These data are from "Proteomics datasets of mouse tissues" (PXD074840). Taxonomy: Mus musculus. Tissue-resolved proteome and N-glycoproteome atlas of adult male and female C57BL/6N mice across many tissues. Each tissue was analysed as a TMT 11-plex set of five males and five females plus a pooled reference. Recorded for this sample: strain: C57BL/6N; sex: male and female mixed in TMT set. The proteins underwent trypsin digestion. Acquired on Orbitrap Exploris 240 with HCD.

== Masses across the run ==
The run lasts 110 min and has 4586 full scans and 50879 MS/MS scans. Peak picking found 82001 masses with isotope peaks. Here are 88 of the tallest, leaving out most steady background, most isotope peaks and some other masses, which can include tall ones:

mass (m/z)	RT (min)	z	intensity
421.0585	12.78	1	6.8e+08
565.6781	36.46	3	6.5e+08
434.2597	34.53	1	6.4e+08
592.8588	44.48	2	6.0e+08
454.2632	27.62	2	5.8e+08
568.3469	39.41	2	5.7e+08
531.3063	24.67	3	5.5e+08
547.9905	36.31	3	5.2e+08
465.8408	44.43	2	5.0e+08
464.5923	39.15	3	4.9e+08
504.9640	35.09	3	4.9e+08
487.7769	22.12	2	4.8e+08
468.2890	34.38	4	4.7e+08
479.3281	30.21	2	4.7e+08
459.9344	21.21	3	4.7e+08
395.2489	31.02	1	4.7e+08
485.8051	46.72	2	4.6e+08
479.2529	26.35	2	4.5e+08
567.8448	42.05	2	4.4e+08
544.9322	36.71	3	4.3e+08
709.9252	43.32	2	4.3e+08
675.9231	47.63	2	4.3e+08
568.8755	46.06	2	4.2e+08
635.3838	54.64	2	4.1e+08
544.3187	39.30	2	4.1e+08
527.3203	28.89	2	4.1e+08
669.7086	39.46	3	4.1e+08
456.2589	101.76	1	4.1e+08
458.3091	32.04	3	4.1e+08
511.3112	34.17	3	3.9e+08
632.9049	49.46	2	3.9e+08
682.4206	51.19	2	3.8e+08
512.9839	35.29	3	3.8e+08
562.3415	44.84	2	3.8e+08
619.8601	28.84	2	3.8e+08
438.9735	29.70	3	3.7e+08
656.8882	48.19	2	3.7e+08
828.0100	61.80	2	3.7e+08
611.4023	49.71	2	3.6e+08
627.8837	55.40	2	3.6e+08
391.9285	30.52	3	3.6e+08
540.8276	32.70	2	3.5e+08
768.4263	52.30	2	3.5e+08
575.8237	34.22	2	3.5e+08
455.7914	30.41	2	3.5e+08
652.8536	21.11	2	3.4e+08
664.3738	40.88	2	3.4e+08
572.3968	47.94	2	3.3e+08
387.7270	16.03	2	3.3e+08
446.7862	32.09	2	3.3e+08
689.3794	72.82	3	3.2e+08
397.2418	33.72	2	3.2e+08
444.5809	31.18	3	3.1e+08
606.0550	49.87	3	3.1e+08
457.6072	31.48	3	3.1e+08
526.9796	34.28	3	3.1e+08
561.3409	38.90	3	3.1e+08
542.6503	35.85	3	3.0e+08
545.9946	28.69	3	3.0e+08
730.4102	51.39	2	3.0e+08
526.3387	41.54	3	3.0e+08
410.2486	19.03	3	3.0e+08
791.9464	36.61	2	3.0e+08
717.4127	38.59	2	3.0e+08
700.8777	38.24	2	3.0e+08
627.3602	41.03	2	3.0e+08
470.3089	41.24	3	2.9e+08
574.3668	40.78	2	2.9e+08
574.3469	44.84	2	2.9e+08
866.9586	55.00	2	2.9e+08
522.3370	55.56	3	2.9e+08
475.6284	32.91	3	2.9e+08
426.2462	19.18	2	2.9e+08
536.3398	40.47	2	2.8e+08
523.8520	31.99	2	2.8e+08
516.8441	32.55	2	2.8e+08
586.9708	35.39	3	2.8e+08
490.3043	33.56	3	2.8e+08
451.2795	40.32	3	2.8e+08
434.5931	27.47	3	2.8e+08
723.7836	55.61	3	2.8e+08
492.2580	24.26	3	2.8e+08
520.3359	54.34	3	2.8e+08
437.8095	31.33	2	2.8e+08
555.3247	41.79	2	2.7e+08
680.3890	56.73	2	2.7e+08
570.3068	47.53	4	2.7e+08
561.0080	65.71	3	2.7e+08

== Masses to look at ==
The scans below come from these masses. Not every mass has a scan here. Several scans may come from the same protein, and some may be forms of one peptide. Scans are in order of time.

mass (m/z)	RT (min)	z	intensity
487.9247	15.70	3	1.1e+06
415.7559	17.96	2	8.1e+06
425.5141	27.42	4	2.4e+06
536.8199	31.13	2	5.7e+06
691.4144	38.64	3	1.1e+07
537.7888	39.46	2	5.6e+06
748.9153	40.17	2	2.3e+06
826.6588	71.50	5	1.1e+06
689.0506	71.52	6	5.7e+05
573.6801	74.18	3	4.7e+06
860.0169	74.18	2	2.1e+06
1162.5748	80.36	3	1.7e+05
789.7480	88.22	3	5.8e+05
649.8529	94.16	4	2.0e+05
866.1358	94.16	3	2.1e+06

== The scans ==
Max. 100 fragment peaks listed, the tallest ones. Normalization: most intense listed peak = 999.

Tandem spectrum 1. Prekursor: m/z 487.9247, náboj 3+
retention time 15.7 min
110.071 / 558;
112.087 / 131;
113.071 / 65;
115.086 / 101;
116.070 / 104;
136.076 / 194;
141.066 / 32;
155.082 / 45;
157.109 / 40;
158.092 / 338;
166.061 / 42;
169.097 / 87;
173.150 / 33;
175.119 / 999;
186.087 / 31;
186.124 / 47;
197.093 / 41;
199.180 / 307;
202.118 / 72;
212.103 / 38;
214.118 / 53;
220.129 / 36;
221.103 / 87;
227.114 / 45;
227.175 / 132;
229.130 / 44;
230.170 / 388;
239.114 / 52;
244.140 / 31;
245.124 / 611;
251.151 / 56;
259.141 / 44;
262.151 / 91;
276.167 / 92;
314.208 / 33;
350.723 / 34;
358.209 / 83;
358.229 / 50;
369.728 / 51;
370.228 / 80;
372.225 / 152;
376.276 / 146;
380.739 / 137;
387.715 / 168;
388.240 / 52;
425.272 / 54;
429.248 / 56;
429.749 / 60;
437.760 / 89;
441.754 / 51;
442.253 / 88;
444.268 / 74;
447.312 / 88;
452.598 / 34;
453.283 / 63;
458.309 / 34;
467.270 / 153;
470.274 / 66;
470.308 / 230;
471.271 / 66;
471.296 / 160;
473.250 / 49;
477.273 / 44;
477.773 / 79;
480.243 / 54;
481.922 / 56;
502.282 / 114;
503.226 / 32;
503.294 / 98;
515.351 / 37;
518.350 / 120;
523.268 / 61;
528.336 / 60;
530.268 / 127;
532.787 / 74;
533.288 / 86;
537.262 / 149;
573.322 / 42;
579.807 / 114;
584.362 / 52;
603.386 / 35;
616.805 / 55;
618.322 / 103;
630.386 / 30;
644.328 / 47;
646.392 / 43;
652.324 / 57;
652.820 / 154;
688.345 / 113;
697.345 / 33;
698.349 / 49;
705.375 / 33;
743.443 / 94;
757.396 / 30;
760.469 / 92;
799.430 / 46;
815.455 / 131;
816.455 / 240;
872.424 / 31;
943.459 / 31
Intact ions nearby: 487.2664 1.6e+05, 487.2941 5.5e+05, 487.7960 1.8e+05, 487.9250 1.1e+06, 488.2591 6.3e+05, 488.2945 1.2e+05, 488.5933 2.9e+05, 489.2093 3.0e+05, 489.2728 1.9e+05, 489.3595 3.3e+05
Peptide: (tmt)-GTNADRDNLTR, probability 99%
Source protein: Caspase-6 (Casp6, O08738)
Fragment annotation: 112.087 -> Imm-R-NH3; 157.109 -> y1-H2O; 158.092 -> y1-NH3; 175.119 -> y1; 186.124 -> y3-H2O++; 230.170 -> intact tag; 259.141 -> y2-NH3; 276.167 -> y2; 370.228 -> b2-H2O; 372.225 -> y3-NH3; 387.715 -> y6++; 388.240 -> b2; 480.243 -> b7++; 481.922 -> prec-H2O+++; 502.282 -> b3; 503.294 -> y4; 537.262 -> b8++; 573.322 -> b4; 618.322 -> y5; 644.328 -> b10++; 688.345 -> b5; 757.396 -> y6-NH3; 872.424 -> y7-NH3; 943.459 -> y8-NH3

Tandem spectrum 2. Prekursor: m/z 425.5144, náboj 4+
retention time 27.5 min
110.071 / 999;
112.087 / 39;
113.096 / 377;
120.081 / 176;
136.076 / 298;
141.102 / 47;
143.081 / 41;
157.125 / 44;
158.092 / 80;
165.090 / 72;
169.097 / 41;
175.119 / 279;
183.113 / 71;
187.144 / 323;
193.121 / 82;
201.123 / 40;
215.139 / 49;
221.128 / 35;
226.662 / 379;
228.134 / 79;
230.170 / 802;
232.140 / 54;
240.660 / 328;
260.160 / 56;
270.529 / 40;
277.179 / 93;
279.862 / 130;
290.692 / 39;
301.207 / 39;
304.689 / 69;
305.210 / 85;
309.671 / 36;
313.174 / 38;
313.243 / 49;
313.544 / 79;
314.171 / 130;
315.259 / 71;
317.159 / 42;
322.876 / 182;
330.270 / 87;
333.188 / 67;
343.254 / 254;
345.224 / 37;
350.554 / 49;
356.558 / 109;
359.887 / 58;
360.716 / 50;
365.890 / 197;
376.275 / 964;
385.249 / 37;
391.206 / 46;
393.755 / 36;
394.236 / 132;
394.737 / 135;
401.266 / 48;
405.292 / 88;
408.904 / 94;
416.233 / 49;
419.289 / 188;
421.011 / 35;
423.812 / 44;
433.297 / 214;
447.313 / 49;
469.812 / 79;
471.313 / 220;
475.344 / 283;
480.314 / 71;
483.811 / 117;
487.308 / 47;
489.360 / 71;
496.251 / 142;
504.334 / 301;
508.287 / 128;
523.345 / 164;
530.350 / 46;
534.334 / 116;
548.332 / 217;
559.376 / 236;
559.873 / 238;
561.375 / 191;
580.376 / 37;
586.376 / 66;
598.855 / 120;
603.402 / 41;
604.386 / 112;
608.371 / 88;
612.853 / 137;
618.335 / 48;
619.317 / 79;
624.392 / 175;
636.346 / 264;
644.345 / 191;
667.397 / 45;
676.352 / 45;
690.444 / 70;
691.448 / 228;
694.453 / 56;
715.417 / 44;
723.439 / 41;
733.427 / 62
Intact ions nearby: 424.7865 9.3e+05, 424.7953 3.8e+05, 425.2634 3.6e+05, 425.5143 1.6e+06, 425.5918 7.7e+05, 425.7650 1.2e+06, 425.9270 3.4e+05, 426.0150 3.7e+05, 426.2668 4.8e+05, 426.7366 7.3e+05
Peptide: (tmt)-LHK(tmt)EEEVK(tmt), probability 99%
Source protein: Isoleucine--tRNA ligase, cytoplasmic (Iars1, Q8BU30)
Fragment annotation: 110.071 -> Imm-H; 230.170 -> intact tag; 240.660 -> b2++; 279.862 -> b3+++; 315.259 -> a1; 322.876 -> b4+++; 343.254 -> b1; 365.890 -> b5+++; 376.275 -> y1; 408.904 -> b6+++; 419.289 -> b3++; 421.011 -> prec-H2O++++; 475.344 -> y2; 480.314 -> b2; 483.811 -> b4++; 548.332 -> b5++; 586.376 -> y3-H2O; 604.386 -> y3; 612.853 -> b6++; 715.417 -> y4-H2O; 733.427 -> y4

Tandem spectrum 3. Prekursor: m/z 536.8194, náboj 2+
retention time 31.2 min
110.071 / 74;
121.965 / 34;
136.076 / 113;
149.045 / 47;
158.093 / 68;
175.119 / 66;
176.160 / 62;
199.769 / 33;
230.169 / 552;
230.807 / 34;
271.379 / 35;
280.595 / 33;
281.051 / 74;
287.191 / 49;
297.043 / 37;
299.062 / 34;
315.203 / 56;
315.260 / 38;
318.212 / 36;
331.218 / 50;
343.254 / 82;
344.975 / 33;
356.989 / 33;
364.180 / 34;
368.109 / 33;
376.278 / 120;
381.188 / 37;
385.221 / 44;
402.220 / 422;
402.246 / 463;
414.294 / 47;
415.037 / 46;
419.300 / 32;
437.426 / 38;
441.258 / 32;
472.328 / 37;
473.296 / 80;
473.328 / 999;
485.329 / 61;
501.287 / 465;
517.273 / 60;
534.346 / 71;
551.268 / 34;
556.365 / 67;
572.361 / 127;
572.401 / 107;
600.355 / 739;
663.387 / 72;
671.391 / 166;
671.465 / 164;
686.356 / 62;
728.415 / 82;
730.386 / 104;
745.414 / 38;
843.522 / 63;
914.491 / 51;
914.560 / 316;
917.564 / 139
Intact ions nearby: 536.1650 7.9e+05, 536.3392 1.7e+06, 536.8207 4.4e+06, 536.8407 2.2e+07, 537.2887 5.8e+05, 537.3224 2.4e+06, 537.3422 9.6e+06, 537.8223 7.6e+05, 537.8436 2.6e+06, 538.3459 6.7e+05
Peptide: unidentified

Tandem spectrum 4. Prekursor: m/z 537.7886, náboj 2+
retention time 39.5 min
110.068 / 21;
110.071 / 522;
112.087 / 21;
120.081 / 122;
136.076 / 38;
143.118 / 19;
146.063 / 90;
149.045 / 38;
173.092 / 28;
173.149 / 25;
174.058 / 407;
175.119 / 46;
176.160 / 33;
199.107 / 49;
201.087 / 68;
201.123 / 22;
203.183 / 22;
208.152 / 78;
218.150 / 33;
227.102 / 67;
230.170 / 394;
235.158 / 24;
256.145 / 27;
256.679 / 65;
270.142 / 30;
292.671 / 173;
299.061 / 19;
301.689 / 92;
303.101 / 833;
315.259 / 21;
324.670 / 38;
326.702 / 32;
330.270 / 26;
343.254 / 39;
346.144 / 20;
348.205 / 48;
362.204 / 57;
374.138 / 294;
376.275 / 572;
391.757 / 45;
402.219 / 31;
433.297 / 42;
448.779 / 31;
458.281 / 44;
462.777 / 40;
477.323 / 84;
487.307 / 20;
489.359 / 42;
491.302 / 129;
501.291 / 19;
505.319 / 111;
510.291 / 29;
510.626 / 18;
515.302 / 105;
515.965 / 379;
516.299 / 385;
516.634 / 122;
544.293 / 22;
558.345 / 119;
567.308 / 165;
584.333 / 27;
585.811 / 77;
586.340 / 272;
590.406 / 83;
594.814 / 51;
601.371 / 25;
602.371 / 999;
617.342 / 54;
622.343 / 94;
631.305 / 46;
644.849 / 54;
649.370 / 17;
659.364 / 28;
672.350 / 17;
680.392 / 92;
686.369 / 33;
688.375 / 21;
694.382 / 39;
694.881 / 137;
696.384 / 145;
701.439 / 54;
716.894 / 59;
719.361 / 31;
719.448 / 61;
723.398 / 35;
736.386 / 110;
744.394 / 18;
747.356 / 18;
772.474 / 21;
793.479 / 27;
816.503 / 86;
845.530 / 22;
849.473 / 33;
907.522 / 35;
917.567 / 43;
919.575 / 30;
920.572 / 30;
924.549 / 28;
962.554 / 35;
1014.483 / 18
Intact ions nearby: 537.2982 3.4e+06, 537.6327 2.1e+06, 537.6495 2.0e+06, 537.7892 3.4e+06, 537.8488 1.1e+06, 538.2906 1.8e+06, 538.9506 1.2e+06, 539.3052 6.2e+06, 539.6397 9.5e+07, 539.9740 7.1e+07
Peptide: (ac)-MEAVPEK(tmt), probability 99%
Source protein: Large ribosomal subunit protein uL30 (Rpl7, P14148)
Fragment annotation: 146.063 -> a1; 174.058 -> b1; 230.170 -> intact tag; 303.101 -> b2; 346.144 -> a3; 374.138 -> b3; 376.275 -> y1; 487.307 -> y2-H2O; 505.319 -> y2; 602.371 -> y3; 701.439 -> y4; 772.474 -> y5

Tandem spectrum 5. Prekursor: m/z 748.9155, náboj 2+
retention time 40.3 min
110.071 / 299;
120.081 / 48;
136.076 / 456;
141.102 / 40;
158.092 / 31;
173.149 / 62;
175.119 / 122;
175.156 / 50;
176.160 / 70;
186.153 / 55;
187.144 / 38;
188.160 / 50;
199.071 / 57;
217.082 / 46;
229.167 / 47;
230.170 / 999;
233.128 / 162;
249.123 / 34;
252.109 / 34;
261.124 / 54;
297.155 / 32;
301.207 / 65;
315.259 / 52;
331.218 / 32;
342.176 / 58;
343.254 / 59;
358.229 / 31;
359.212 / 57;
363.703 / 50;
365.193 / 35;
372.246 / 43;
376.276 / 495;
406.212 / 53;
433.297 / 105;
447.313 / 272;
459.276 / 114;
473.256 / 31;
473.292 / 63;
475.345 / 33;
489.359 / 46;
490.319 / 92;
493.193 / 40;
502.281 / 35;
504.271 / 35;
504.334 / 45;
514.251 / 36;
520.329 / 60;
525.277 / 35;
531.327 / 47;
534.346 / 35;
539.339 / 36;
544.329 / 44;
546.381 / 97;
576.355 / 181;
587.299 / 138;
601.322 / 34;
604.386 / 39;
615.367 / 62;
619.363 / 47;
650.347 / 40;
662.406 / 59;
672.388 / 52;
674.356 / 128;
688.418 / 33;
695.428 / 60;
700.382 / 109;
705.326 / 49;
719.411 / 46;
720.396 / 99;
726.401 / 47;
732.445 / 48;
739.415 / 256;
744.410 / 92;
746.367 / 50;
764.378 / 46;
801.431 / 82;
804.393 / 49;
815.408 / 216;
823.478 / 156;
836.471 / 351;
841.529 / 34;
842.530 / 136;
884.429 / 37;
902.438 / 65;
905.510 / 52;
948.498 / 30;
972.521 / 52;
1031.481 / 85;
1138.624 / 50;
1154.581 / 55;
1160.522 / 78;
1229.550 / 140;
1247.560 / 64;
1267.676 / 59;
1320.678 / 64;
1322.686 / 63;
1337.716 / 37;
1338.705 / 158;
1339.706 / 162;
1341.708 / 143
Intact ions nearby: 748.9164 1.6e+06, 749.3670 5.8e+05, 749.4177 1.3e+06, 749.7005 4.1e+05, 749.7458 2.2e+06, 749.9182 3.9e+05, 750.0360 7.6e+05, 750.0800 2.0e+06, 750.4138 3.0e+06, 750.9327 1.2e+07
Peptide: (tmt)-ESIDHLTIPSR, probability 90%
Source protein: Isoleucine--tRNA ligase, cytoplasmic (Iars1, Q8BU30)
Fragment annotation: 110.071 -> Imm-H; 158.092 -> y1-NH3; 175.119 -> y1; 230.170 -> intact tag; 331.218 -> a1; 342.176 -> y3-NH3; 359.212 -> b1; 406.212 -> b5++; 504.271 -> b7-H2O++; 674.356 -> b4; 823.478 -> y7; 1138.624 -> b8

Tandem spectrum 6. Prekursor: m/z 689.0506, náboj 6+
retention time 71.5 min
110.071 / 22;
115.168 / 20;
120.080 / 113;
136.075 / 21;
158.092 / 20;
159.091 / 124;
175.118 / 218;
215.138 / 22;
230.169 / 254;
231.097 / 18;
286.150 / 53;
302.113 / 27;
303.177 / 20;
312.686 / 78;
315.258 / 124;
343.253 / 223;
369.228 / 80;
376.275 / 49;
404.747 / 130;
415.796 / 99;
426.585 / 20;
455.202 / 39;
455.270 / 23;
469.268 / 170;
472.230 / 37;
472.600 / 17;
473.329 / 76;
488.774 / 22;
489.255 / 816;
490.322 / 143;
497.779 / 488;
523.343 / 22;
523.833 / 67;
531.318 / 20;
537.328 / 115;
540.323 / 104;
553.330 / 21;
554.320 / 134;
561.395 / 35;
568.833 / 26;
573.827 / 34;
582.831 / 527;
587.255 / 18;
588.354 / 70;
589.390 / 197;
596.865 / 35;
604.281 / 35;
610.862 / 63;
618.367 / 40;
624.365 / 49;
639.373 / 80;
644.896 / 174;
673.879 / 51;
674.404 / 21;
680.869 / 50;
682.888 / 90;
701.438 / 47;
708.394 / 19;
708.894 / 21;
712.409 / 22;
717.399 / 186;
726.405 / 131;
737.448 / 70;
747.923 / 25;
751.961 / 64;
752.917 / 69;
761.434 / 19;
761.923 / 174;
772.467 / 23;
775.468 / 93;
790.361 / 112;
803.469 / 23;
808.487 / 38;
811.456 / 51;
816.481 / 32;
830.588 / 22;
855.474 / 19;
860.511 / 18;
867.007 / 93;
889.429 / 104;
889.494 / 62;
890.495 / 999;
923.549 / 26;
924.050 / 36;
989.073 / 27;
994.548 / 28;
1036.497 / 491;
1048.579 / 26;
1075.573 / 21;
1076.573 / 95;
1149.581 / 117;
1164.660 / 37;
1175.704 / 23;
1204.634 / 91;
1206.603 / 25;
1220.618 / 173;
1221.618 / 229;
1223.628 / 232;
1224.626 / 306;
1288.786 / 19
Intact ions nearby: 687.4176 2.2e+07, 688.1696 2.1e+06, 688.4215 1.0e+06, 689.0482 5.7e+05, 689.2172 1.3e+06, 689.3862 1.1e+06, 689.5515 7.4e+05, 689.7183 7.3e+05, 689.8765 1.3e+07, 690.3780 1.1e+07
Peptide: (tmt)-K(tmt)APGFGGFGSSAVSGGSTAAMITETIIETDK(tmt)PK(tmt), probability 98%
Source protein: Coatomer subunit delta (Arcn1, Q5XJY5)
Fragment annotation: 120.080 -> Imm-F; 230.169 -> intact tag; 376.275 -> y1; 415.796 -> y3++; 473.329 -> y2; 523.833 -> y5++; 537.328 -> b7++; 588.354 -> y6++; 610.862 -> b8++; 639.373 -> b9++; 644.896 -> y7++; 673.879 -> b10-H2O++; 682.888 -> b10++; 701.438 -> y8++; 717.399 -> b11-H2O++; 726.405 -> b11++; 751.961 -> y9++; 752.917 -> b12-H2O++; 761.923 -> b12++; 811.456 -> b13++; 816.481 -> y10++; 830.588 -> y3; 867.007 -> y11++; 923.549 -> y12++; 924.050 -> y12++ isotope; 989.073 -> y13++; 1175.704 -> y6; 1288.786 -> y7
Likely interfering peptide: (tmt)-IFVWDWQR (2+, m/z 689.88): 175.118 -> y1; 303.177 -> y2; 489.255 -> y3; 490.322 -> b2; 589.390 -> b3; 604.281 -> y4; 775.468 -> b4; 790.361 -> y5; 889.429 -> y6; 890.495 -> b5; 1036.497 -> y7; 1076.573 -> b6; 1204.634 -> b7

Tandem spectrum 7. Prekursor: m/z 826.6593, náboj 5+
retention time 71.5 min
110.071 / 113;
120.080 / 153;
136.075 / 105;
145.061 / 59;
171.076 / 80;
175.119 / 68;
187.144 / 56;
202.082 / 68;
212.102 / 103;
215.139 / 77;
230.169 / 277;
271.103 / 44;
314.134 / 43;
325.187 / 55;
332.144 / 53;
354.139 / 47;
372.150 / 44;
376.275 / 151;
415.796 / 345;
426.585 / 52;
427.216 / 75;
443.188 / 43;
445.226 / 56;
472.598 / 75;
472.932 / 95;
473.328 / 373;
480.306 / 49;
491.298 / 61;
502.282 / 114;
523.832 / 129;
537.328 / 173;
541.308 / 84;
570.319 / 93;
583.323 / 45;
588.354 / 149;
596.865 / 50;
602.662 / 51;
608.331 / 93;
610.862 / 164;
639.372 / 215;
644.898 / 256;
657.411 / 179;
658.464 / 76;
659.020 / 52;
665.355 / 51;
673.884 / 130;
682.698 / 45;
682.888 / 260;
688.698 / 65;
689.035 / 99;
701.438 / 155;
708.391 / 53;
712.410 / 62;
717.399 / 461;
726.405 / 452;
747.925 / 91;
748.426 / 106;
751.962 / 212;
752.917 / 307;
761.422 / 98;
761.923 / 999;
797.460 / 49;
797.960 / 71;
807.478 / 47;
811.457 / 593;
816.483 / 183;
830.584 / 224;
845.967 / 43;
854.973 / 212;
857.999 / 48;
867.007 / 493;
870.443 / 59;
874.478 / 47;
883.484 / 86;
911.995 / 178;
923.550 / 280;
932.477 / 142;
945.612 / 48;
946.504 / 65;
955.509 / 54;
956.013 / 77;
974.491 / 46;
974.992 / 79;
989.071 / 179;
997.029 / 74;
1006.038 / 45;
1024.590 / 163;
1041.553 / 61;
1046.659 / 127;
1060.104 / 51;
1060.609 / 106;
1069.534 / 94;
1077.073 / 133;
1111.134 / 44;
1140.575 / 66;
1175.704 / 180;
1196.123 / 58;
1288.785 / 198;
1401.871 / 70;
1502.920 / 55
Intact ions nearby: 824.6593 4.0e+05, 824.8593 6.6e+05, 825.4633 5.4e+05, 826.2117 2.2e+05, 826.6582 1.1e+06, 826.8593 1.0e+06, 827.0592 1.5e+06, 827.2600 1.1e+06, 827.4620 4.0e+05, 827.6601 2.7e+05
The same neutral mass as scan 6, at another charge and at about the same time. Shared peaks include that scan's y7, y7++, y8++, y9++, y10++, y11++, y12++ and y13++.
Peptide: (tmt)-K(tmt)APGFGGFGSSAVSGGSTAAMITETIIETDK(tmt)PK(tmt), probability 98%
Source protein: Coatomer subunit delta (Arcn1, Q5XJY5)
Fragment annotation: 120.080 -> Imm-F; 145.061 -> internal GS; 187.144 -> internal IT-CO; 202.082 -> internal SGG; 215.139 -> internal IT; 230.169 -> intact tag; 314.134 -> internal TET-H2O; 332.144 -> internal TET; 376.275 -> y1; 415.796 -> y3++; 445.226 -> internal ITET; 473.328 -> y2; 480.306 -> b5++; 523.832 -> y5++; 537.328 -> b7++; 588.354 -> y6++; 610.862 -> b8++; 639.372 -> b9++; 644.898 -> y7++; 658.464 -> b2; 673.884 -> b10-H2O++; 682.888 -> b10++; 701.438 -> y8++; 717.399 -> b11-H2O++; 726.405 -> b11++; 751.962 -> y9++; 752.917 -> b12-H2O++; 761.923 -> b12++; 807.478 -> y10-H2O++; 811.457 -> b13++; 816.483 -> y10++; 830.584 -> y3; 845.967 -> b14-H2O++; 854.973 -> b14++; 857.999 -> y11-H2O++; 867.007 -> y11++; 874.478 -> b15-H2O++; 883.484 -> b15++; 911.995 -> b16++; 923.550 -> y12++; 945.612 -> y4; 946.504 -> b17-H2O++; 955.509 -> b17++; 956.013 -> b17++ isotope; 989.071 -> y13++; 997.029 -> b18-H2O++; 1006.038 -> b18++; 1024.590 -> y14++; 1041.553 -> b19++; 1046.659 -> y5; 1060.104 -> y15++; 1060.609 -> y15++ isotope; 1077.073 -> b20++; 1175.704 -> y6; 1288.785 -> y7; 1401.871 -> y8; 1502.920 -> y9

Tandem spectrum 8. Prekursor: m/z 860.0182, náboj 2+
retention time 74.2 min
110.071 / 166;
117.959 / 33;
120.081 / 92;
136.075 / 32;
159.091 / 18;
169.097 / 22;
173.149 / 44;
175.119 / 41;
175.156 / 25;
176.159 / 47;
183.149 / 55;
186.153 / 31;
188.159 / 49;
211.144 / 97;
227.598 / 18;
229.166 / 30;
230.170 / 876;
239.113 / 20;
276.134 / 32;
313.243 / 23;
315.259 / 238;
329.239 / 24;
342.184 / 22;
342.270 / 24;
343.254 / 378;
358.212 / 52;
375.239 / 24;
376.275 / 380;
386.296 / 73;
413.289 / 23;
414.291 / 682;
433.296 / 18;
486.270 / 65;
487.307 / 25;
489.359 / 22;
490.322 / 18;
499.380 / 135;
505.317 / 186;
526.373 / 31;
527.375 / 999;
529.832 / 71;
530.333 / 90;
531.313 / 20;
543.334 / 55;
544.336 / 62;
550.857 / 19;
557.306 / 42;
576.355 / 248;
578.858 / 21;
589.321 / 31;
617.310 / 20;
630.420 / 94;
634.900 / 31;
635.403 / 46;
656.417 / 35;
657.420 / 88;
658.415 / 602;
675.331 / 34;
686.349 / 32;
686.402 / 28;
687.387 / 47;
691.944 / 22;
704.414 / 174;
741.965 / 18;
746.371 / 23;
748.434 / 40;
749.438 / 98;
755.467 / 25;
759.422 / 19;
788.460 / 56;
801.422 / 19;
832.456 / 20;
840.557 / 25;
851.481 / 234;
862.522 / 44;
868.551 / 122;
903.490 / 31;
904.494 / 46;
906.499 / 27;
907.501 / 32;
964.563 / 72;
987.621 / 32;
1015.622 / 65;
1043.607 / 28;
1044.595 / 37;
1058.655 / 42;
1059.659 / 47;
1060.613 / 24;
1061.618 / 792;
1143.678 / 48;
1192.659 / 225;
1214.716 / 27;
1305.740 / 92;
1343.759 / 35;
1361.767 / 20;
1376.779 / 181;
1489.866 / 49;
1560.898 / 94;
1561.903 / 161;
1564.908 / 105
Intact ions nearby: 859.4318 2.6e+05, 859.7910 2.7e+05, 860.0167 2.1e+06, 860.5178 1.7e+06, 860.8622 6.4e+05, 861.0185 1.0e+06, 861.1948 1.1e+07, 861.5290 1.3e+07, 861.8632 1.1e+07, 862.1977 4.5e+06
Peptide: (tmt)-IALMPLFQAEK(tmt), probability 99%
Source protein: NADH dehydrogenase [ubiquinone] 1 alpha subcomplex subunit 13 (Ndufa13, Q9ERS2)
Fragment annotation: 120.081 -> Imm-F; 183.149 -> internal PL-CO; 211.144 -> internal PL; 230.170 -> intact tag; 276.134 -> internal FQ; 315.259 -> a1; 342.184 -> internal LMP; 343.254 -> b1; 358.212 -> internal PLF; 376.275 -> y1; 386.296 -> a2; 414.291 -> b2; 486.270 -> internal PLFQ; 487.307 -> y2-H2O; 499.380 -> a3; 505.317 -> y2; 527.375 -> b3; 531.313 -> y7++; 557.306 -> internal PLFQA; 576.355 -> y3; 630.420 -> a4; 658.415 -> b4; 686.349 -> internal PLFQAE; 686.402 -> y4-H2O; 687.387 -> y4-NH3; 704.414 -> y4; 755.467 -> b5; 840.557 -> a6; 851.481 -> y5; 868.551 -> b6; 964.563 -> y6; 987.621 -> a7; 1015.622 -> b7; 1043.607 -> y7-H2O; 1044.595 -> y7-NH3; 1061.618 -> y7; 1143.678 -> b8; 1192.659 -> y8; 1214.716 -> b9; 1305.740 -> y9; 1343.759 -> b10; 1376.779 -> y10

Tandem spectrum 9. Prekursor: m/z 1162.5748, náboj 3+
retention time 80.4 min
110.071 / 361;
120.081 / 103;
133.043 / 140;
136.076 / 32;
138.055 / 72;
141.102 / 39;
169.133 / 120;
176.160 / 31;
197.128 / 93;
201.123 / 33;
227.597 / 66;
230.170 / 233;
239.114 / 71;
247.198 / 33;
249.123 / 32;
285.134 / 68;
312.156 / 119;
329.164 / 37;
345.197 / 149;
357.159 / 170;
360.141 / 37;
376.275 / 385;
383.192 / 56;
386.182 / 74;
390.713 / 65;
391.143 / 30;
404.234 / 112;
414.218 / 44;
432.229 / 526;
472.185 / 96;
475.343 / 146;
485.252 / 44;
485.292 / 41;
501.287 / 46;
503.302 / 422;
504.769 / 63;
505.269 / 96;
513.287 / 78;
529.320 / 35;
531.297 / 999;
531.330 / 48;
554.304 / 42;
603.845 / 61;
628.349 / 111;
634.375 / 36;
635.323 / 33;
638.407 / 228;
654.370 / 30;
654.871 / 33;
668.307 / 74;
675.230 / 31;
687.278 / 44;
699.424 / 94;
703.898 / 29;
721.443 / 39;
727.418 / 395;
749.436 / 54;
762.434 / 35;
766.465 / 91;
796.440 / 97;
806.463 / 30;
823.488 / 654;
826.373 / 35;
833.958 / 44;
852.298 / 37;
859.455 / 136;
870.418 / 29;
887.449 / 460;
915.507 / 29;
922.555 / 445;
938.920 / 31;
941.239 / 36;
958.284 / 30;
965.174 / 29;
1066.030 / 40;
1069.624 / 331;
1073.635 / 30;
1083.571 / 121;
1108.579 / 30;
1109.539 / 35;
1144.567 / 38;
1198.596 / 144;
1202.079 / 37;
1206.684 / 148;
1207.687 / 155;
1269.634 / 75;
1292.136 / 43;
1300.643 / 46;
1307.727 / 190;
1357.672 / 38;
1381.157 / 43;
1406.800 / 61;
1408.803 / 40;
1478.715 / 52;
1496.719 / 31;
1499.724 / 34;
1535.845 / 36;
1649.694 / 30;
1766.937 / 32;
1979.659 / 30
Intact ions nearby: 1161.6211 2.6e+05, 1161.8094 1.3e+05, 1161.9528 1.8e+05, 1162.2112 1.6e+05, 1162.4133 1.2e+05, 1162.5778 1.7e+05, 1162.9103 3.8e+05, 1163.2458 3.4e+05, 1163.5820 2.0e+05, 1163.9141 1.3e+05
Peptide: (tmt)-DSVPVC(cam)PVDASGC(cam)FTEEVTHFVGQYVK(tmt), probability 99%
Source protein: Isoleucine--tRNA ligase, cytoplasmic (Iars1, Q8BU30)
Fragment annotation: 110.071 -> Imm-H; 120.081 -> Imm-F; 133.043 -> Imm-C(cam); 136.076 -> Imm-Y; 169.133 -> internal VP-CO; 197.128 -> internal VP; 201.123 -> internal VT; 230.170 -> intact tag; 239.114 -> internal TH; 249.123 -> internal FT; 285.134 -> internal HF; 312.156 -> internal PVD; 345.197 -> b1; 357.159 -> internal PVC(cam); 360.141 -> internal TEE; 376.275 -> y1; 383.192 -> internal PVDA; 386.182 -> internal THF; 404.234 -> a2; 414.218 -> b2-H2O; 432.229 -> b2; 472.185 -> internal C(cam)PVD; 475.343 -> y2; 485.252 -> internal VTHF; 503.302 -> a3; 513.287 -> b3-H2O; 531.297 -> b3; 603.845 -> y8++; 628.349 -> b4; 638.407 -> y3; 654.370 -> y9++; 654.871 -> y9++ isotope; 668.307 -> internal PVC(cam)PVD; 699.424 -> a5; 703.898 -> y10++; 727.418 -> b5; 749.436 -> y4-NH3; 766.465 -> y4; 806.463 -> y5-NH3; 823.488 -> y5; 859.455 -> a6; 887.449 -> b6; 922.555 -> y6; 1069.624 -> y7; 1083.571 -> b8; 1144.567 -> y18++; 1198.596 -> b9; 1202.079 -> y19++; 1206.684 -> y8; 1207.687 -> y8 isotope; 1269.634 -> b10; 1307.727 -> y9; 1406.800 -> y10; 1535.845 -> y11

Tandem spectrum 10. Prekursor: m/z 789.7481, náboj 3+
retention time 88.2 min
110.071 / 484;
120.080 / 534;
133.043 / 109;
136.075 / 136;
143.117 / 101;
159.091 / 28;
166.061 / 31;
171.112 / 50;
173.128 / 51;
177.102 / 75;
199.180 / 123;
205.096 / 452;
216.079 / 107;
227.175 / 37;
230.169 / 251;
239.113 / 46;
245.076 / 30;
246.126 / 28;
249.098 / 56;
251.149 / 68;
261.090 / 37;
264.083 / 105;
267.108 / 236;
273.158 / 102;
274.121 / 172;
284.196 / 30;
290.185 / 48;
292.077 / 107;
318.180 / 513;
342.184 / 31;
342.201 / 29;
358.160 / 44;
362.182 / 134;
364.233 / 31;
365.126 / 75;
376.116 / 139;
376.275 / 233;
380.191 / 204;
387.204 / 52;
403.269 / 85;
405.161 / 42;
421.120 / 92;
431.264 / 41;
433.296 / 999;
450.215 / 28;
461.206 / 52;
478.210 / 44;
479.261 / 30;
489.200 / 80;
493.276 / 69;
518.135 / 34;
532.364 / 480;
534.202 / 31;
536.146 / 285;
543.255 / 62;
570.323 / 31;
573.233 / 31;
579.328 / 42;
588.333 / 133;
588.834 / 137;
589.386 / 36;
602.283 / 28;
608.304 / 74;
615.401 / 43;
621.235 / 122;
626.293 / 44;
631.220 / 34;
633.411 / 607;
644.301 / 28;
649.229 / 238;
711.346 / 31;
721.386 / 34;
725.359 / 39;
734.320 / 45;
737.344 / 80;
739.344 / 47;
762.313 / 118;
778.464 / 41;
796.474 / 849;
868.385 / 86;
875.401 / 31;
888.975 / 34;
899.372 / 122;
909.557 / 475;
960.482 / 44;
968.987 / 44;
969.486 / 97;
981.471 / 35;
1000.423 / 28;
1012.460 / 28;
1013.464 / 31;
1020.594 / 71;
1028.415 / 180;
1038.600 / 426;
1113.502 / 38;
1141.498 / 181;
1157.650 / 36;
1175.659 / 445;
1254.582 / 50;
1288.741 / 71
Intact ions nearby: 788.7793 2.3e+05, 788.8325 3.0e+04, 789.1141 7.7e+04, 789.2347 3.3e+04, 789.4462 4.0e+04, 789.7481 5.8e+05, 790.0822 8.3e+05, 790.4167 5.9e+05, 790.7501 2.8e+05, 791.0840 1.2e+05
Peptide: FGIIC(cam)MEDLIHEIYTVGK(tmt), probability 99%
Source protein: Large ribosomal subunit protein uL30 (Rpl7, P14148)
Fragment annotation: 110.071 -> Imm-H; 120.080 -> Imm-F; 133.043 -> Imm-C(cam); 136.075 -> Imm-Y; 143.117 -> internal GI-CO; 171.112 -> internal GI; 177.102 -> a2; 199.180 -> internal II-CO; 205.096 -> b2; 227.175 -> internal II; 230.169 -> intact tag; 239.113 -> internal HE-CO; 245.076 -> internal ED; 246.126 -> internal IC(cam)-CO; 249.098 -> internal HE-H2O; 251.149 -> internal IH; 261.090 -> internal ME; 264.083 -> internal C(cam)M-CO; 267.108 -> internal HE; 274.121 -> internal IC(cam); 284.196 -> internal GII; 290.185 -> a3; 292.077 -> internal C(cam)M; 318.180 -> b3; 342.201 -> internal DLI; 358.160 -> internal EDL; 362.182 -> internal IHE-H2O; 364.233 -> internal LIH; 376.116 -> internal MED; 376.275 -> y1; 380.191 -> internal IHE; 387.204 -> internal IIC(cam); 403.269 -> a4; 405.161 -> internal IC(cam)M; 421.120 -> internal C(cam)ME; 431.264 -> b4; 433.296 -> y2; 479.261 -> internal DLIH; 489.200 -> internal MEDL; 493.276 -> internal LIHE; 532.364 -> y3; 534.202 -> internal IC(cam)ME; 536.146 -> internal C(cam)MED; 543.255 -> internal HEIY; 579.328 -> y8-H2O++; 588.333 -> y8++; 588.834 -> y8++ isotope; 615.401 -> y4-H2O; 633.411 -> y4; 778.464 -> y5-H2O; 796.474 -> y5; 888.975 -> y13++; 909.557 -> y6; 968.987 -> y14++; 969.486 -> y14++ isotope; 1020.594 -> y7-H2O; 1038.600 -> y7; 1157.650 -> y8-H2O; 1175.659 -> y8; 1288.741 -> y9

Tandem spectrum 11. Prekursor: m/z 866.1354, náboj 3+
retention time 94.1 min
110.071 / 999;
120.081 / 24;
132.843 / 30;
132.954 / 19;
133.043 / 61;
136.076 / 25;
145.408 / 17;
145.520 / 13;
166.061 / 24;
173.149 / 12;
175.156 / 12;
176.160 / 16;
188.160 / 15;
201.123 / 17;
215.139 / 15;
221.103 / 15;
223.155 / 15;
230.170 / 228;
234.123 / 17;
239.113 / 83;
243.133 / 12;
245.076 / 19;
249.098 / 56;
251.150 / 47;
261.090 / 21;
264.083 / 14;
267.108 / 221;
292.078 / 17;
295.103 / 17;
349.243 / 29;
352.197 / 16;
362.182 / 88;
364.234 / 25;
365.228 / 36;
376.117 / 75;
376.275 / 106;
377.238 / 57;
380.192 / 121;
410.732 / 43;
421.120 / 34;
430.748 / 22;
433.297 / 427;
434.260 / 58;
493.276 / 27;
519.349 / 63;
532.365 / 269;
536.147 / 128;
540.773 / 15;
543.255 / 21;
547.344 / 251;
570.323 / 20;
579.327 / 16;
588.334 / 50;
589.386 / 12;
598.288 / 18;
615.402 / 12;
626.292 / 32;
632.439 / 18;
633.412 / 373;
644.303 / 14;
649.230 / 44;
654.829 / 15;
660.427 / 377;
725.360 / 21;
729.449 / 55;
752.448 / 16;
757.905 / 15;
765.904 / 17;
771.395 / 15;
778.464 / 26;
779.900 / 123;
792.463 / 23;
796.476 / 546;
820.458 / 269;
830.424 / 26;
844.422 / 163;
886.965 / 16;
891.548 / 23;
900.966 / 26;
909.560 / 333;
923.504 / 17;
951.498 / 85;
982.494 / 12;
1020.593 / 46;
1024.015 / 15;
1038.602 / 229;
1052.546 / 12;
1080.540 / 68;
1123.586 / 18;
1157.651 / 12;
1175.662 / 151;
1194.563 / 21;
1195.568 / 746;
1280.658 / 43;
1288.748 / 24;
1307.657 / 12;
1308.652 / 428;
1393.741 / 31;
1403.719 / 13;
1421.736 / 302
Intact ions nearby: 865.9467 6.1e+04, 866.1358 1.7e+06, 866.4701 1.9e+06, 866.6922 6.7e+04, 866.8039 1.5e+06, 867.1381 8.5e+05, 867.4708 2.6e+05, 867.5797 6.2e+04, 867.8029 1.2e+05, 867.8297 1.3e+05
Relative to scan 10, this peptide measures about 229.16 Da heavier. Shared peaks include that scan's y3, y4, y5, y6, y7, y8, y8++ and y9. Moved by the same mass: that scan's b2 to 434.260, b3 to 547.344, b4 to 660.427.
Peptide: (tmt)-FGIIC(cam)MEDLIHEIYTVGK(tmt), probability 99%
Source protein: Large ribosomal subunit protein uL30 (Rpl7, P14148)
Fragment annotation: 110.071 -> Imm-H; 120.081 -> Imm-F; 133.043 -> Imm-C(cam); 136.076 -> Imm-Y; 201.123 -> internal TV; 215.139 -> internal EI-CO; 223.155 -> internal IH-CO; 230.170 -> intact tag; 239.113 -> internal HE-CO; 243.133 -> internal EI; 245.076 -> internal ED; 249.098 -> internal HE-H2O; 251.150 -> internal IH; 261.090 -> internal ME; 264.083 -> internal C(cam)M-CO; 267.108 -> internal HE; 292.078 -> internal C(cam)M; 349.243 -> a1; 362.182 -> internal IHE-H2O; 364.234 -> internal LIH; 376.117 -> internal MED; 376.275 -> y1; 377.238 -> b1; 380.192 -> internal IHE; 421.120 -> internal C(cam)ME; 433.297 -> y2; 434.260 -> b2; 493.276 -> internal LIHE; 519.349 -> a3; 532.365 -> y3; 536.147 -> internal C(cam)MED; 543.255 -> internal HEIY; 547.344 -> b3; 579.327 -> y8-H2O++; 588.334 -> y8++; 615.402 -> y4-H2O; 633.412 -> y4; 660.427 -> b4; 778.464 -> y5-H2O; 779.900 -> b11++; 792.463 -> a5; 796.476 -> y5; 820.458 -> b5; 844.422 -> b12++; 891.548 -> y6-H2O; 900.966 -> b13++; 909.560 -> y6; 923.504 -> a6; 951.498 -> b6; 982.494 -> b14++; 1020.593 -> y7-H2O; 1024.015 -> b15-H2O++; 1038.602 -> y7; 1052.546 -> a7; 1080.540 -> b7; 1157.651 -> y8-H2O; 1175.662 -> y8; 1195.568 -> b8; 1280.658 -> a9; 1288.748 -> y9; 1308.652 -> b9; 1393.741 -> a10; 1403.719 -> b10-H2O; 1421.736 -> b10

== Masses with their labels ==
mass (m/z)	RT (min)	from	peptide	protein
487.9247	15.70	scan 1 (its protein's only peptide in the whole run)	(tmt)-GTNADRDNLTR	Casp6 (rests on one peptide)
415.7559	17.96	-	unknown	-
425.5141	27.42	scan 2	(tmt)-LHK(tmt)EEEVK(tmt)	Iars1
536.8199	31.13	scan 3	unknown	-
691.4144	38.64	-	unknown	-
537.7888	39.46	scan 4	(ac)-MEAVPEK(tmt)	Rpl7
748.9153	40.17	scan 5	(tmt)-ESIDHLTIPSR	Iars1
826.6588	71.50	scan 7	(tmt)-K(tmt)APGFGGFGSSAVSGGSTAAMITETIIETDK(tmt)PK(tmt)	Arcn1
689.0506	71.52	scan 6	(tmt)-K(tmt)APGFGGFGSSAVSGGSTAAMITETIIETDK(tmt)PK(tmt)	Arcn1
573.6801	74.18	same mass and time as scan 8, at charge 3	(tmt)-IALMPLFQAEK(tmt)	Ndufa13
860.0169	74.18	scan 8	(tmt)-IALMPLFQAEK(tmt)	Ndufa13
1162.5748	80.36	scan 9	(tmt)-DSVPVC(cam)PVDASGC(cam)FTEEVTHFVGQYVK(tmt)	Iars1
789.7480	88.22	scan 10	FGIIC(cam)MEDLIHEIYTVGK(tmt)	Rpl7
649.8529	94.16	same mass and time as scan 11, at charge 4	(tmt)-FGIIC(cam)MEDLIHEIYTVGK(tmt)	Rpl7
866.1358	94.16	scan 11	(tmt)-FGIIC(cam)MEDLIHEIYTVGK(tmt)	Rpl7

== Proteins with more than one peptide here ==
- Scans 2, 5 and 9: 3 peptides of Isoleucine--tRNA ligase, cytoplasmic (Iars1, Q8BU30). These scans cover residues 345-371, 501-511 and 670-677 of its 1262 residues.
- Scans 4, 10 and 11: 2 peptides of Large ribosomal subunit protein uL30 (Rpl7, P14148). These scans cover residues 1-7 and 204-221 of its 270 residues.